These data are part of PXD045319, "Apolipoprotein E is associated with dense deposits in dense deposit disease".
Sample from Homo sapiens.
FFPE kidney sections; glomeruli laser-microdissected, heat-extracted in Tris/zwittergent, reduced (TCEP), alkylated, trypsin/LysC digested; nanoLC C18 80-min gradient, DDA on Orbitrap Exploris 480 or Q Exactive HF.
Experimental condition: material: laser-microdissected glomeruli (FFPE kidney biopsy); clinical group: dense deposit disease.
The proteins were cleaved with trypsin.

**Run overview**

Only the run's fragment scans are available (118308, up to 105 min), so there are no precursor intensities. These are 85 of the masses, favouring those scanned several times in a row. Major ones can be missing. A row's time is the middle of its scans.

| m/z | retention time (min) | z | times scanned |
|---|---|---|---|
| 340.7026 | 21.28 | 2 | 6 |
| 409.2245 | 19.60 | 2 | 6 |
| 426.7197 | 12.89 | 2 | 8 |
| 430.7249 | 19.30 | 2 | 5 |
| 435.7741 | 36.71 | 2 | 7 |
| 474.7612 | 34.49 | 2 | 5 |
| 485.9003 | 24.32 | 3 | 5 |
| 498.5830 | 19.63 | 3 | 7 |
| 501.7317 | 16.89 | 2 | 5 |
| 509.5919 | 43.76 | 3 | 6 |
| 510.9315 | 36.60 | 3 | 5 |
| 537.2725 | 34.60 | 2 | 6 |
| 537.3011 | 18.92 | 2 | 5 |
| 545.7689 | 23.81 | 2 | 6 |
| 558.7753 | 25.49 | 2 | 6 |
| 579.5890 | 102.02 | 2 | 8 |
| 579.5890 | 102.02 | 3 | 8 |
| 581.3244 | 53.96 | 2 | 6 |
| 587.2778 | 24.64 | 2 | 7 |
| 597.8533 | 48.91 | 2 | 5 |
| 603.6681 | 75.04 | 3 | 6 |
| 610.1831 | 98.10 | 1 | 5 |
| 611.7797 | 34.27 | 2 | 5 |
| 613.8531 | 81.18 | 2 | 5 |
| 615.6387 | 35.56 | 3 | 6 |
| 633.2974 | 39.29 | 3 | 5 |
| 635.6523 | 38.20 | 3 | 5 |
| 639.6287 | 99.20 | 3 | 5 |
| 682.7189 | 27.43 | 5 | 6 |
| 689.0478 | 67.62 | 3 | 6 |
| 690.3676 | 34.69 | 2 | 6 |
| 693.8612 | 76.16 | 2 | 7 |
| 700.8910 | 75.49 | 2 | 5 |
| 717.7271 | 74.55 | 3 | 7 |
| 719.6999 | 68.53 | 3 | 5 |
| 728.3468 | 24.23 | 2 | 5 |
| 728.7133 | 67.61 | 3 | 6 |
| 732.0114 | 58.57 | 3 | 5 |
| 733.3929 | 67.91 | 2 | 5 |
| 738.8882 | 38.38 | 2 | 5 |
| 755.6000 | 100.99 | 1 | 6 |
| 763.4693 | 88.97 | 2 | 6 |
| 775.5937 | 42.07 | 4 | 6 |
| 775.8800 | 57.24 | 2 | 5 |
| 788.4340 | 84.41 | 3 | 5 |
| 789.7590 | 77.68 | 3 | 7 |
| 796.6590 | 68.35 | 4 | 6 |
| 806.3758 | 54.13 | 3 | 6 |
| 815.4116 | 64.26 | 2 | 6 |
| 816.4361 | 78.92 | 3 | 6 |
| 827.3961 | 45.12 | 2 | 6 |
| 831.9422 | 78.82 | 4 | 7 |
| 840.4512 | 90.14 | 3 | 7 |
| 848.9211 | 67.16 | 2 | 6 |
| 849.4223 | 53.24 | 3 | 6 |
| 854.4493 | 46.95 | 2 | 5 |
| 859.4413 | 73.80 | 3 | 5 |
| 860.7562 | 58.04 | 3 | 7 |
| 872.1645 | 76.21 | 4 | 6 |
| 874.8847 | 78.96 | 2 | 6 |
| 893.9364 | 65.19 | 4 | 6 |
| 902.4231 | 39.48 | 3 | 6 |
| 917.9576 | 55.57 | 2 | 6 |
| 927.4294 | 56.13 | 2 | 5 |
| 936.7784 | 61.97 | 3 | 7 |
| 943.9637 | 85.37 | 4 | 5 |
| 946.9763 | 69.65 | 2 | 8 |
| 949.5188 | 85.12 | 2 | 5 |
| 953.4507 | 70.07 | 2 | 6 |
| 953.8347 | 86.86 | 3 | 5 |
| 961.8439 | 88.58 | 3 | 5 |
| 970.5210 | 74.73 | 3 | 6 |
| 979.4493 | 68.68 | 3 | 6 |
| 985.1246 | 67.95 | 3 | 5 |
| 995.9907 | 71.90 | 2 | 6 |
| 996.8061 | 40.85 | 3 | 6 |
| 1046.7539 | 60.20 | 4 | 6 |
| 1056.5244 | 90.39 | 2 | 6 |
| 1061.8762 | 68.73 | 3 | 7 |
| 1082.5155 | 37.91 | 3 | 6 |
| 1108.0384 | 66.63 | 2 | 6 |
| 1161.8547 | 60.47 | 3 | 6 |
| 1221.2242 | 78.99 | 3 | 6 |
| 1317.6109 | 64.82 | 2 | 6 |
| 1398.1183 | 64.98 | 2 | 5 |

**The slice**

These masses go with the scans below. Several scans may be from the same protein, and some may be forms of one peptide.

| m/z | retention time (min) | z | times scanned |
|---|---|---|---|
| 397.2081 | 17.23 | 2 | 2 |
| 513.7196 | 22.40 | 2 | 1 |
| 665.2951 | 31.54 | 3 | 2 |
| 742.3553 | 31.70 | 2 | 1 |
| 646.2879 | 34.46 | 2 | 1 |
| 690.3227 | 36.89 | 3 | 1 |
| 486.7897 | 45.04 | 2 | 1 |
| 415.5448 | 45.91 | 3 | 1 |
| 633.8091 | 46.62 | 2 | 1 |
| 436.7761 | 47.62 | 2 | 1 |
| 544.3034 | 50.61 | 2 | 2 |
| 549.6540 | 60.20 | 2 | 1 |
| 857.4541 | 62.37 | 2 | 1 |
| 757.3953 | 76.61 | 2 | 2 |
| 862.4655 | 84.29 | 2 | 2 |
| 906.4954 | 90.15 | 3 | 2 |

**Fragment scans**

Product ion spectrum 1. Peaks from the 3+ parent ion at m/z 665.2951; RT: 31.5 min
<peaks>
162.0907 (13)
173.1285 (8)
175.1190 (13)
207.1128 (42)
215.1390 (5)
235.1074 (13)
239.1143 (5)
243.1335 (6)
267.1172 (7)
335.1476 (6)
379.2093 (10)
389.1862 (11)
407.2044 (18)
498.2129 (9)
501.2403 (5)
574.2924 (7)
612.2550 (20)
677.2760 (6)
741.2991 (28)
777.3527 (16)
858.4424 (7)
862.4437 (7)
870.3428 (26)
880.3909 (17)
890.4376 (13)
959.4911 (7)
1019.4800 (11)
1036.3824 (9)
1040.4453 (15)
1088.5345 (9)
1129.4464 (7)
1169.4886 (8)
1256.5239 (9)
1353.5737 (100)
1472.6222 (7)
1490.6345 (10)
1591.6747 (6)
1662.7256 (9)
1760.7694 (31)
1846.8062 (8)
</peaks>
Likeliest peptide: FSPATHPSEGLEENYC[Carbamidomethyl]R (very high)
Source protein: Plasminogen (PLG, P00747)
Peak labels:
y_1	175.1190
a_2	207.1128
LE-28 internal	215.1390
b_2	235.1074
TH internal	239.1143
LE internal	243.1335
y_2	335.1476
PATH internal	407.2044
y_3	498.2129
y_4	612.2550
y_5	741.2991
y_6	870.3428
y_15^2	880.3909
y_8	1040.4453
y_9	1169.4886
y_10	1256.5239
y_11	1353.5737
y_12-18	1472.6222
y_12	1490.6345
y_13	1591.6747
y_14	1662.7256
y_16	1846.8062

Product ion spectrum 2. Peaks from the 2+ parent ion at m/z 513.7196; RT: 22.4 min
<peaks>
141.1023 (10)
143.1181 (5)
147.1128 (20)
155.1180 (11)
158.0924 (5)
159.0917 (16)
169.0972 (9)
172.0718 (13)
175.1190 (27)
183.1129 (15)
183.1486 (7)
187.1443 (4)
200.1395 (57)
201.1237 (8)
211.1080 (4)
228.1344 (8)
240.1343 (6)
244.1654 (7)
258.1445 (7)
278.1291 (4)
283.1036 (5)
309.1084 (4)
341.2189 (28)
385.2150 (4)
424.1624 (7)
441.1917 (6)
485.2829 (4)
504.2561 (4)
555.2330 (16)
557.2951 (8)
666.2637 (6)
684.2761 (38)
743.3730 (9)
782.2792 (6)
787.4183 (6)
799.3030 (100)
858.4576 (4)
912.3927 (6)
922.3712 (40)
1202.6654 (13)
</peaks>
Likeliest peptide: NLDENYCR (very high)
Source protein: Plasminogen (PLG, P00747)
Peak labels:
y_1-17	158.0924
y_1	175.1190
a_2	200.1395
b_2-17	211.1080
b_2	228.1344
y_2	278.1291
y_3-17	424.1624
y_3	441.1917
y_4	555.2330
y_5-18	666.2637
y_5	684.2761
y_6-17	782.2792
y_6	799.3030
y_7	912.3927

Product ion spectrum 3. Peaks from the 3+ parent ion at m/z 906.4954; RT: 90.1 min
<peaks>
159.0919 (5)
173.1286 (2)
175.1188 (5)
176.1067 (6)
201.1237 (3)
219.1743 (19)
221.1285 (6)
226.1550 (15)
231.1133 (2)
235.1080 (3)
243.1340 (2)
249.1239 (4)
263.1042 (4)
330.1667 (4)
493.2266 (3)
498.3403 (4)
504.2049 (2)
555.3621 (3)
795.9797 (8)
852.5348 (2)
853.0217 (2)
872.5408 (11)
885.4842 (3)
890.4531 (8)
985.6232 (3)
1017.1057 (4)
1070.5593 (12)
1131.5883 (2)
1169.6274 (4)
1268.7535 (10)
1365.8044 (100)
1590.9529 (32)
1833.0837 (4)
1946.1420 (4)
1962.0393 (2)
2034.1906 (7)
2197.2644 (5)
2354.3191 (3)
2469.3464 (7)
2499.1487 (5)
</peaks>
Likeliest peptide: FTDGTYSIEIPKPPWLGFLGPILR (very high)
Source protein: Ferroxidase HEPHL1 (HEPHL1, Q6MZM0)
Peak labels:
W immonium	159.0919
SI-28 internal	173.1286
y_1	175.1188
SI internal	201.1237
a_2	221.1285
PK internal	226.1550
b_2-18	231.1133
IE internal	243.1340
b_2	249.1239
SIE internal	330.1667
YSIE internal	493.2266
y_4	498.3403
b_5-18	504.2049
y_5	555.3621
y_14^2	795.9797
y_8	872.5408
y_9	985.6232
y_18^2	1017.1057
y_11	1268.7535
y_12	1365.8044
y_14	1590.9529
y_16	1833.0837
y_17	1946.1420
y_21	2354.3191
y_22	2469.3464

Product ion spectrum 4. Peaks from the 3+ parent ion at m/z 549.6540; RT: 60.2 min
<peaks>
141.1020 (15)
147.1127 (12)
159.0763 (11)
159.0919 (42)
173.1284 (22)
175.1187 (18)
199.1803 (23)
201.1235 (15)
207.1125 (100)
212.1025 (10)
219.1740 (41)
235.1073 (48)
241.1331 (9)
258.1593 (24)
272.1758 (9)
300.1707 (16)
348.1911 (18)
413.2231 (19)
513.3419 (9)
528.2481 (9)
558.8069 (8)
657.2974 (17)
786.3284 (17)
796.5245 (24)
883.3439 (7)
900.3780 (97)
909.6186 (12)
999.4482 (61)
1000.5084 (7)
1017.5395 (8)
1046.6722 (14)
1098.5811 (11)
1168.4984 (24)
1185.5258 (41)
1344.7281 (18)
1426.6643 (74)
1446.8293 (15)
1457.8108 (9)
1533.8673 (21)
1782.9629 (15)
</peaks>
Likeliest peptide: LSAEEAHLGILGPVIK (high)
Source protein: Ferroxidase HEPHL1 (HEPHL1, Q6MZM0)
Peak labels:
y_1	147.1127
a_2	173.1284
b_2	201.1235
y_5	513.3419
b_11-18^2	558.8069
y_8	796.5245
y_9	909.6186
y_10	1046.6722
y_14	1446.8293
y_15	1533.8673
Probable co-eluting peptide: SFLIWVNEEDHTR, charge 3, m/z 549.27; its peaks: y_1 175.1187, b_2 235.1073, b_3 348.1911, y_3 413.2231, y_5 657.2974, y_7 900.3780, y_8 999.4482, y_9 1185.5258

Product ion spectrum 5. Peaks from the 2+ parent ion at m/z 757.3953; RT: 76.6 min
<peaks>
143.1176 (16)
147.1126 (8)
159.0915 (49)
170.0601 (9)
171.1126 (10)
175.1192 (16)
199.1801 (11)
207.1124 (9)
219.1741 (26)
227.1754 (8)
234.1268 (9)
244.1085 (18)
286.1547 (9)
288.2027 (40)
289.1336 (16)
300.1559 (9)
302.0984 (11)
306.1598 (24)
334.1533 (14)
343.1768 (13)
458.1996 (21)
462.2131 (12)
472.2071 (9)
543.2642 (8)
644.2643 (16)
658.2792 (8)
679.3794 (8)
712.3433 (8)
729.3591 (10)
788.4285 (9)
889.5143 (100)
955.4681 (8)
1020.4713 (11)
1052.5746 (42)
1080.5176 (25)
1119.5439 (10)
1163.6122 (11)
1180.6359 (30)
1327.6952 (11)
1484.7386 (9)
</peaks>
Likeliest peptide: WFQYPIIYDIR (very high)
Source protein: Prohibitin-2 (PHB2, Q99623)
Peak labels:
W immonium	159.0915
y_1	175.1192
II-28 internal	199.1801
II internal	227.1754
y_2	288.2027
a_2	306.1598
b_2	334.1533
b_3	462.2131
y_5	679.3794
y_7	889.5143
y_8	1052.5746
y_9-17	1163.6122
y_9	1180.6359
y_10	1327.6952

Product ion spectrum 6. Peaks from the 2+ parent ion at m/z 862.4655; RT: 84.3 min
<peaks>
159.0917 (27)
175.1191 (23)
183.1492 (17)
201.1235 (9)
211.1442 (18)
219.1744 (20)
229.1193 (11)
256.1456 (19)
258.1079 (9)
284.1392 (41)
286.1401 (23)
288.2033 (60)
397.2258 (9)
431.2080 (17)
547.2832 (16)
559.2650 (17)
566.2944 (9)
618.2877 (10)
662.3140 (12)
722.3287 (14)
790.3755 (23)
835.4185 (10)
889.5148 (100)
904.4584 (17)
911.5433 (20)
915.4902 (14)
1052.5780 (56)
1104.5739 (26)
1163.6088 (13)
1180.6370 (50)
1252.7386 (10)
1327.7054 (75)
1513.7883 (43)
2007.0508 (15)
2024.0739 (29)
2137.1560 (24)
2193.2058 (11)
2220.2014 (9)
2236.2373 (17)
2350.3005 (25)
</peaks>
Relative to scan 5, the neutral mass is about 210.14 Da heavier. The peaks in common include that scan's y_1, y_2, y_7, y_8, y_9 and y_10.
Likeliest peptide: IPWFQYPIIYDIR (very high)
Source protein: Prohibitin-2 (PHB2, Q99623)
Peak labels:
W immonium	159.0917
y_1	175.1191
a_2	183.1492
DI-28 internal	201.1235
b_2	211.1442
DI internal	229.1193
PW-28 internal	256.1456
PW internal	284.1392
y_2	288.2033
b_3	397.2258
PWF internal	431.2080
PWFQ internal	559.2650
y_4	566.2944
PWFQY internal	722.3287
b_6	835.4185
y_7	889.5148
y_8	1052.5780
y_9-17	1163.6088
y_9	1180.6370
y_10	1327.7054
y_11	1513.7883

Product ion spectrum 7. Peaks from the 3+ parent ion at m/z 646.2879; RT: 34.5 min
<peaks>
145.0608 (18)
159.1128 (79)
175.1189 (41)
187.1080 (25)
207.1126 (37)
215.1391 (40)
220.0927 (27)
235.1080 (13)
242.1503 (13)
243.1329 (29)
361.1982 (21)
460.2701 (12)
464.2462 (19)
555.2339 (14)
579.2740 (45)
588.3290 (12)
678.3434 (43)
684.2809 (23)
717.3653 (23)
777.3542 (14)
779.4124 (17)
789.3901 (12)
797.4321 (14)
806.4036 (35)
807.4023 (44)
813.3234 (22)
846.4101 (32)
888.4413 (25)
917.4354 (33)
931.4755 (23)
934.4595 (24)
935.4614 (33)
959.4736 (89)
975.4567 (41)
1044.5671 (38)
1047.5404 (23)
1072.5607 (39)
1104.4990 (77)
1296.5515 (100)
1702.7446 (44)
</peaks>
Against scan 1, the neutral mass is about 57.02 Da lighter. Shared peaks include that scan's b_2 and y_1. Moved by the same mass: scan 1's y_4 to 555.2339, y_5 to 684.2809, y_6 to 813.3234, y_11 to 1296.5515.
Likeliest peptide: FSPATHPSEGLEENYCR (high)
Source protein: Plasminogen (PLG, P00747)
Peak labels:
y_1	175.1189
a_2	207.1126
b_2	235.1080
y_4	555.2339
y_5	684.2809
y_6	813.3234
y_11	1296.5515
y_15	1702.7446

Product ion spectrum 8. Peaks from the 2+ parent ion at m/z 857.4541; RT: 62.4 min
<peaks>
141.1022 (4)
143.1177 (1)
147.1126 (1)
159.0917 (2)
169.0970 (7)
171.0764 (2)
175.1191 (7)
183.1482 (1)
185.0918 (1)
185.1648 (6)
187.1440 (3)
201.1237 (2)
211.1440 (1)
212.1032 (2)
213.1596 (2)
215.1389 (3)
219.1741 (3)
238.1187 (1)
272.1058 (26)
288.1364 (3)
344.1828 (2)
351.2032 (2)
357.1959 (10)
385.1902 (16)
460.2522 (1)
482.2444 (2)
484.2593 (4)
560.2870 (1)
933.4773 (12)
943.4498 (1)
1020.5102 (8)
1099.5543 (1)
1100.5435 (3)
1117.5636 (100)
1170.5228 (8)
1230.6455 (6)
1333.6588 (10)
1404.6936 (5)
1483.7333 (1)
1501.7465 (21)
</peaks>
Likeliest peptide: VIPACLPSPNYVVADR (very high)
Source protein: Plasminogen (PLG, P00747)
Peak labels:
PA-28 internal	141.1022
PA internal	169.0970
y_1	175.1191
IP-28 internal	183.1482
PS internal	185.0918
a_2	185.1648
IP internal	211.1440
PN internal	212.1032
b_2	213.1596
PAC internal	272.1058
ACL internal	288.1364
IPAC internal	385.1902
y_4	460.2522
PACLP internal	482.2444
b_5	484.2593
y_8	933.4773
y_9	1020.5102
y_10-18	1099.5543
y_10-17	1100.5435
y_10	1117.5636
y_11	1230.6455
y_12	1333.6588
y_13	1404.6936
y_14-18	1483.7333
y_14	1501.7465

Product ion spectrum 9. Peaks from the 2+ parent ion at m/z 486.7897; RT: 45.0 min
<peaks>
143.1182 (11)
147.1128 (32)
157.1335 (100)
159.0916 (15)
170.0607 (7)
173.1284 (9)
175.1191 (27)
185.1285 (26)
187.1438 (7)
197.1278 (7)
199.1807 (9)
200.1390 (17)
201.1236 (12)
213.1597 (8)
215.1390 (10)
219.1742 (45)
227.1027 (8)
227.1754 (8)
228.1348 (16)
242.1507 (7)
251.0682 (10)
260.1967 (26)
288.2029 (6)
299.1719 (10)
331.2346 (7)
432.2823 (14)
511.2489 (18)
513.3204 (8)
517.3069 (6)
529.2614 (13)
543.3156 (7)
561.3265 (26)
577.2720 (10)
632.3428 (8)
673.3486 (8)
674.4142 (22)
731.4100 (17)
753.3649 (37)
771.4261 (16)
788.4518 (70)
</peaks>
Likeliest peptide: ALNIETAIK (very high)
Source protein: Annexin A2 (ANXA2, P07355) (or a close relative)
Peak labels:
y_1	147.1128
a_2	157.1335
b_2	185.1285
LN-28 internal	200.1390
LN internal	228.1348
y_2	260.1967
b_3	299.1719
y_3	331.2346
y_4	432.2823
y_5-18	543.3156
y_5	561.3265
y_6	674.4142
y_7-17	771.4261
y_7	788.4518

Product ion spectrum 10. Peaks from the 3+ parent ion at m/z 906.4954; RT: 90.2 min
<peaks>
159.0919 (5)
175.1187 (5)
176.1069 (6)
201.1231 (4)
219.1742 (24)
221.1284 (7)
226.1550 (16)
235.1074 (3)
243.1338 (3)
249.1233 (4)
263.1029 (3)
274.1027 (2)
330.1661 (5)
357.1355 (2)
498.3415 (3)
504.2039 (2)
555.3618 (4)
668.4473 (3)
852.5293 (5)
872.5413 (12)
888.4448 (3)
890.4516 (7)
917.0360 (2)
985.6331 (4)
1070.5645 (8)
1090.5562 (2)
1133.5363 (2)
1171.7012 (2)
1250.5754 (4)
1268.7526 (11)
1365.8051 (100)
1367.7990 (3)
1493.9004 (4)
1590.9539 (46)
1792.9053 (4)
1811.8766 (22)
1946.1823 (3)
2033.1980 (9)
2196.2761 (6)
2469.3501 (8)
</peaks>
Same precursor as scan 3 and at about the same time. Recurring here: that scan's y_4, y_5, y_8, y_11, y_12, y_14, y_17 and y_22.
Likeliest peptide: FTDGTYSIEIPKPPWLGFLGPILR (very high)
Source protein: Ferroxidase HEPHL1 (HEPHL1, Q6MZM0)
Peak labels:
W immonium	159.0919
y_1	175.1187
SI internal	201.1231
a_2	221.1284
PK internal	226.1550
IE internal	243.1338
b_2	249.1233
TDG internal	274.1027
SIE internal	330.1661
y_4	498.3415
b_5-18	504.2039
y_5	555.3618
y_6	668.4473
y_15^2	852.5293
y_8	872.5413
y_16^2	917.0360
y_10	1171.7012
y_11	1268.7526
y_12	1365.8051
y_13	1493.9004
y_14	1590.9539
y_17	1946.1823
y_18	2033.1980
y_19	2196.2761
y_22	2469.3501

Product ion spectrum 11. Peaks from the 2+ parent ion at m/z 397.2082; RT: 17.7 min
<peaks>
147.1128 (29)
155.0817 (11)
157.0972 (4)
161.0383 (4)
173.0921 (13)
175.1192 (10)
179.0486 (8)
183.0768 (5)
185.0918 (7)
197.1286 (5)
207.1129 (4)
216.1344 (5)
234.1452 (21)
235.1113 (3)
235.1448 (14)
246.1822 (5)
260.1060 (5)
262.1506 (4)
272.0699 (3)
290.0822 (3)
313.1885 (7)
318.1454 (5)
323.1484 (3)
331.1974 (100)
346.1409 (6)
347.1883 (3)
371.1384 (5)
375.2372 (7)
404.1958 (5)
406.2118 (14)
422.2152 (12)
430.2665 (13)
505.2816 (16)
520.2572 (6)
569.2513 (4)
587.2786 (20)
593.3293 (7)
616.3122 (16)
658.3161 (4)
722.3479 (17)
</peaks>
Likeliest peptide: EAYVPSK (very high)
Source protein: Coronin-1B (CORO1B, Q9BR76)
Peak labels:
y_1	147.1128
PS-28 internal	157.0972
a_2	173.0921
b_2-18	183.0768
PS internal	185.0918
VP internal	197.1286
y_2-18	216.1344
y_2	234.1452
y_3-18	313.1885
y_3	331.1974
b_3-18	346.1409
y_4	430.2665
y_5	593.3293

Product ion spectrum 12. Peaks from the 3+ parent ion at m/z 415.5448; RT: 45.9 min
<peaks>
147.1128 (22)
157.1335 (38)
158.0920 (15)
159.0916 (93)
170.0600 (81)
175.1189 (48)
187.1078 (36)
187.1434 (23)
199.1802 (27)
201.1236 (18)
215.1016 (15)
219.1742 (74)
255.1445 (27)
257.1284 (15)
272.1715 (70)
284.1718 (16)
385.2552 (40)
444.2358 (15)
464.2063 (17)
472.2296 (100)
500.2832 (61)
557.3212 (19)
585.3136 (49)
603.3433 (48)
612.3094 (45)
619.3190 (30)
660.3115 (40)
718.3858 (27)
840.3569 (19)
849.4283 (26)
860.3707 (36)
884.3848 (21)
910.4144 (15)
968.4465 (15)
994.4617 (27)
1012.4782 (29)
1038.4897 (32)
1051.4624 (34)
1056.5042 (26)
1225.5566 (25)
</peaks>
Likeliest peptide: RWELC[Carbamidomethyl]DIPR (very high)
Source protein: Plasminogen (PLG, P00747)
Peak labels:
y_1-17	158.0920
W immonium	159.0916
y_1	175.1189
y_2-17	255.1445
y_2	272.1715
y_3	385.2552
a_3	444.2358
b_3	472.2296
y_4	500.2832
a_4	557.3212
b_4	585.3136
y_5	660.3115
b_6	860.3707

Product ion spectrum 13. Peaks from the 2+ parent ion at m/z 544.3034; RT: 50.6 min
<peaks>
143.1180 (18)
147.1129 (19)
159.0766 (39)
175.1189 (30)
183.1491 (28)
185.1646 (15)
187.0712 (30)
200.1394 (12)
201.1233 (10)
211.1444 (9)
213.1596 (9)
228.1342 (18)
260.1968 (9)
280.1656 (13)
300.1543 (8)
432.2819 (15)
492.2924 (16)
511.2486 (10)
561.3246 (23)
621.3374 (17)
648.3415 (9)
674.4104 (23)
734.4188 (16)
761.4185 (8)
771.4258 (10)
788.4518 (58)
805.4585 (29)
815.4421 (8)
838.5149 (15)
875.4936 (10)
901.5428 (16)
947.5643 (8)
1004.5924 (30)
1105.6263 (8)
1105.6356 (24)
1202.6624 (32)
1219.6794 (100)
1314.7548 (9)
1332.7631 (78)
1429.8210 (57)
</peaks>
Compared with scan 9, the neutral mass is about 115.03 Da heavier. Recurring here: scan 9's y_1, y_2, y_4, y_5, y_6 and y_7. Moved by the same mass: scan 9's b_2 to 300.1543 (b_3 here).
Likeliest peptide: DALNIETAIK (very high)
Source protein: Annexin A2 (ANXA2, P07355) (or a close relative)
Peak labels:
y_1	147.1129
a_2	159.0766
b_2	187.0712
y_2	260.1968
b_3	300.1543
y_4	432.2819
y_5	561.3246
y_6	674.4104
y_7-17	771.4258
y_7	788.4518
y_8	901.5428

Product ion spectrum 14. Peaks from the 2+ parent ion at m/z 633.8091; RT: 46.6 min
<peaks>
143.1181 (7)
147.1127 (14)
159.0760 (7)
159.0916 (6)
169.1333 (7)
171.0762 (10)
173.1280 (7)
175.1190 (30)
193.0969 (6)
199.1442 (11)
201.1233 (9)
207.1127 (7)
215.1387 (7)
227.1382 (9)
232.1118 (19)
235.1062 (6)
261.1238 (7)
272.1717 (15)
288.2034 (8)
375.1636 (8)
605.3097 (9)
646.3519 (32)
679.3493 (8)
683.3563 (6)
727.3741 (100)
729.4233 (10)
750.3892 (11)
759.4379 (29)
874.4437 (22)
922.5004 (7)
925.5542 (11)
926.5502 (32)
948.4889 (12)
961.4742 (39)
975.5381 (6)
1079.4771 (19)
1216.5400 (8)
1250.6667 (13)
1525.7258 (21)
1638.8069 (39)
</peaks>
Likeliest peptide: TGFSFPTQEPR (very high)
Source protein: Vinexin (SORBS3, O60504)
Peak labels:
b_2	159.0760
y_1	175.1190
y_2	272.1717
b_4-18	375.1636
y_6	727.3741
y_7	874.4437
y_8	961.4742

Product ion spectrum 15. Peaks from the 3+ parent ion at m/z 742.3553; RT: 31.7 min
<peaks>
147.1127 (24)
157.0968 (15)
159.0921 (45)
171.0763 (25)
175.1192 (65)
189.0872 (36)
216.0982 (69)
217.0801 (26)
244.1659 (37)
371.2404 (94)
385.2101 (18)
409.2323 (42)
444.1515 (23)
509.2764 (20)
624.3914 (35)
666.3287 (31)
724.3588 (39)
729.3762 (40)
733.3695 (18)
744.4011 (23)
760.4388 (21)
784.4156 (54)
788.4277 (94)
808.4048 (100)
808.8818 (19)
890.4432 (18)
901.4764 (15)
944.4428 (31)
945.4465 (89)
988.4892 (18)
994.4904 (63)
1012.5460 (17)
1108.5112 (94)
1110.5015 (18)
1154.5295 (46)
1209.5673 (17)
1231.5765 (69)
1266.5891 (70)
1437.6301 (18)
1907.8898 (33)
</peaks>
Likeliest peptide: RATTVTGTPCQDWAAQEPHR (high)
Source protein: Plasminogen (PLG, P00747)
Peak labels:
W immonium	159.0921
y_1	175.1192
y_3	409.2323
y_5	666.3287
b_8	788.4277
y_7	808.4048
b_10	988.4892
y_8	994.4904
b_12	1231.5765
y_12	1437.6301

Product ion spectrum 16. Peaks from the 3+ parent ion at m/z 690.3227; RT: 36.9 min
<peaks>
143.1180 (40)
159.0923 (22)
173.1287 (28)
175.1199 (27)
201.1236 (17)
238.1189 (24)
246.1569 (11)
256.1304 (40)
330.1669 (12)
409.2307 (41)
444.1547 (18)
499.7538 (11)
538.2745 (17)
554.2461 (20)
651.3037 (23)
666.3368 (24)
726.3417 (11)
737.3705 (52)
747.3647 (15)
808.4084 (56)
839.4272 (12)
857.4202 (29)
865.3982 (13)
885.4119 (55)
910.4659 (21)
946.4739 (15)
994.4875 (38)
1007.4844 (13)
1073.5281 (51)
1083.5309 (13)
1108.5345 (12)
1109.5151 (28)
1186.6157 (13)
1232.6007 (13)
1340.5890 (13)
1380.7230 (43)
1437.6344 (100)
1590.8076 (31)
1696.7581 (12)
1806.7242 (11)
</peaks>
Relative to scan 15, the neutral mass is about 156.10 Da lighter. Recurring here: that scan's y_1, y_3, y_5, y_7, y_8 and y_12.
Likeliest peptide: ATTVTGTPCQDWAAQEPHR (very high)
Source protein: Plasminogen (PLG, P00747)
Peak labels:
W immonium	159.0923
TV-28 internal	173.1287
y_1	175.1199
TV internal	201.1236
b_3-18	256.1304
y_3	409.2307
PCQD internal	444.1547
y_4	538.2745
y_5	666.3368
y_6	737.3705
y_7	808.4084
y_8	994.4875
y_9	1109.5151
y_11	1340.5890
y_12	1437.6344
y_15	1696.7581

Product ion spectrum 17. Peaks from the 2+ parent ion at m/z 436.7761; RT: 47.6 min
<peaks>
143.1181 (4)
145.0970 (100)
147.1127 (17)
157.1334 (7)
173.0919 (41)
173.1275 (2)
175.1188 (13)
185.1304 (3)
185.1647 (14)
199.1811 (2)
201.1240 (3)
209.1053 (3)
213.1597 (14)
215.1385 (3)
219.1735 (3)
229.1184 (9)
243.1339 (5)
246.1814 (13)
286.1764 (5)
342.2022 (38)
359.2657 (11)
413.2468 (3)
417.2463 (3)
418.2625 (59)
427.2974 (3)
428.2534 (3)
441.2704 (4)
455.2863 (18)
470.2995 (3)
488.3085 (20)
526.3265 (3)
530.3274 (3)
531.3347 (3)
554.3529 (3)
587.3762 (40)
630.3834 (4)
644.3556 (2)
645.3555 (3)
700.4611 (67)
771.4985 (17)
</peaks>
Likeliest peptide: LLDLATVK (high)
Source protein: Nucleotide-binding oligomerization domain-containing protein 2 (NOD2, Q9HC29)
Peak labels:
y_1	147.1127
a_2	199.1811
y_4-17^2	201.1240
y_2	246.1814
LAT internal	286.1764
b_3	342.2022
y_4	418.2625
b_4	455.2863
b_5	526.3265

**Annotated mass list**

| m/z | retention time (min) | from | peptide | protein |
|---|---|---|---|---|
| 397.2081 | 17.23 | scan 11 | EAYVPSK | CORO1B |
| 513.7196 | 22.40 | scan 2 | NLDENYCR | PLG |
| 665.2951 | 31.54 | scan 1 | FSPATHPSEGLEENYC[Carbamidomethyl]R | PLG |
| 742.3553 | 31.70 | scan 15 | RATTVTGTPCQDWAAQEPHR | PLG |
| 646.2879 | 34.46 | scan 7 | FSPATHPSEGLEENYCR | PLG |
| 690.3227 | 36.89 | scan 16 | ATTVTGTPCQDWAAQEPHR | PLG |
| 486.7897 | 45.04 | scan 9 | ALNIETAIK | ANXA2 (or a close relative) |
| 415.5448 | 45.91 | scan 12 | RWELC[Carbamidomethyl]DIPR | PLG |
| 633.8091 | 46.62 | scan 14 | TGFSFPTQEPR | SORBS3 |
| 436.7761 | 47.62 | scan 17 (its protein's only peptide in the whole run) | LLDLATVK | NOD2 (rests on one peptide) |
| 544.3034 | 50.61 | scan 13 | DALNIETAIK | ANXA2 (or a close relative) |
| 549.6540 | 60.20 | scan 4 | LSAEEAHLGILGPVIK | HEPHL1 |
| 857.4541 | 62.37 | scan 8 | VIPACLPSPNYVVADR | PLG |
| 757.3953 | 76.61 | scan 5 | WFQYPIIYDIR | PHB2 |
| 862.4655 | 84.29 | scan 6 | IPWFQYPIIYDIR | PHB2 |
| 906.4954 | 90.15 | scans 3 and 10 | FTDGTYSIEIPKPPWLGFLGPILR | HEPHL1 |

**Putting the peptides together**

- Scans 1, 2, 7, 8, 12, 15 and 16: 6 peptides of Plasminogen (PLG, P00747). These scans cover residues 137-153, 253-261, 318-325, 493-512 and 681-696 of its 810 residues.
- Scans 3, 4 and 10: 2 peptides of Ferroxidase HEPHL1 (HEPHL1, Q6MZM0). These scans cover residues 82-105 and 447-462 of its 1159 residues.
- Scans 5 and 6: 2 peptides of Prohibitin-2 (PHB2, Q99623). These scans cover residues 72-84 of its 299 residues.
- Scans 9 and 13: 2 peptides of Annexin A2 (ANXA2, P07355). These scans cover residues 38-47 of its 339 residues. Each could also come from a close relative.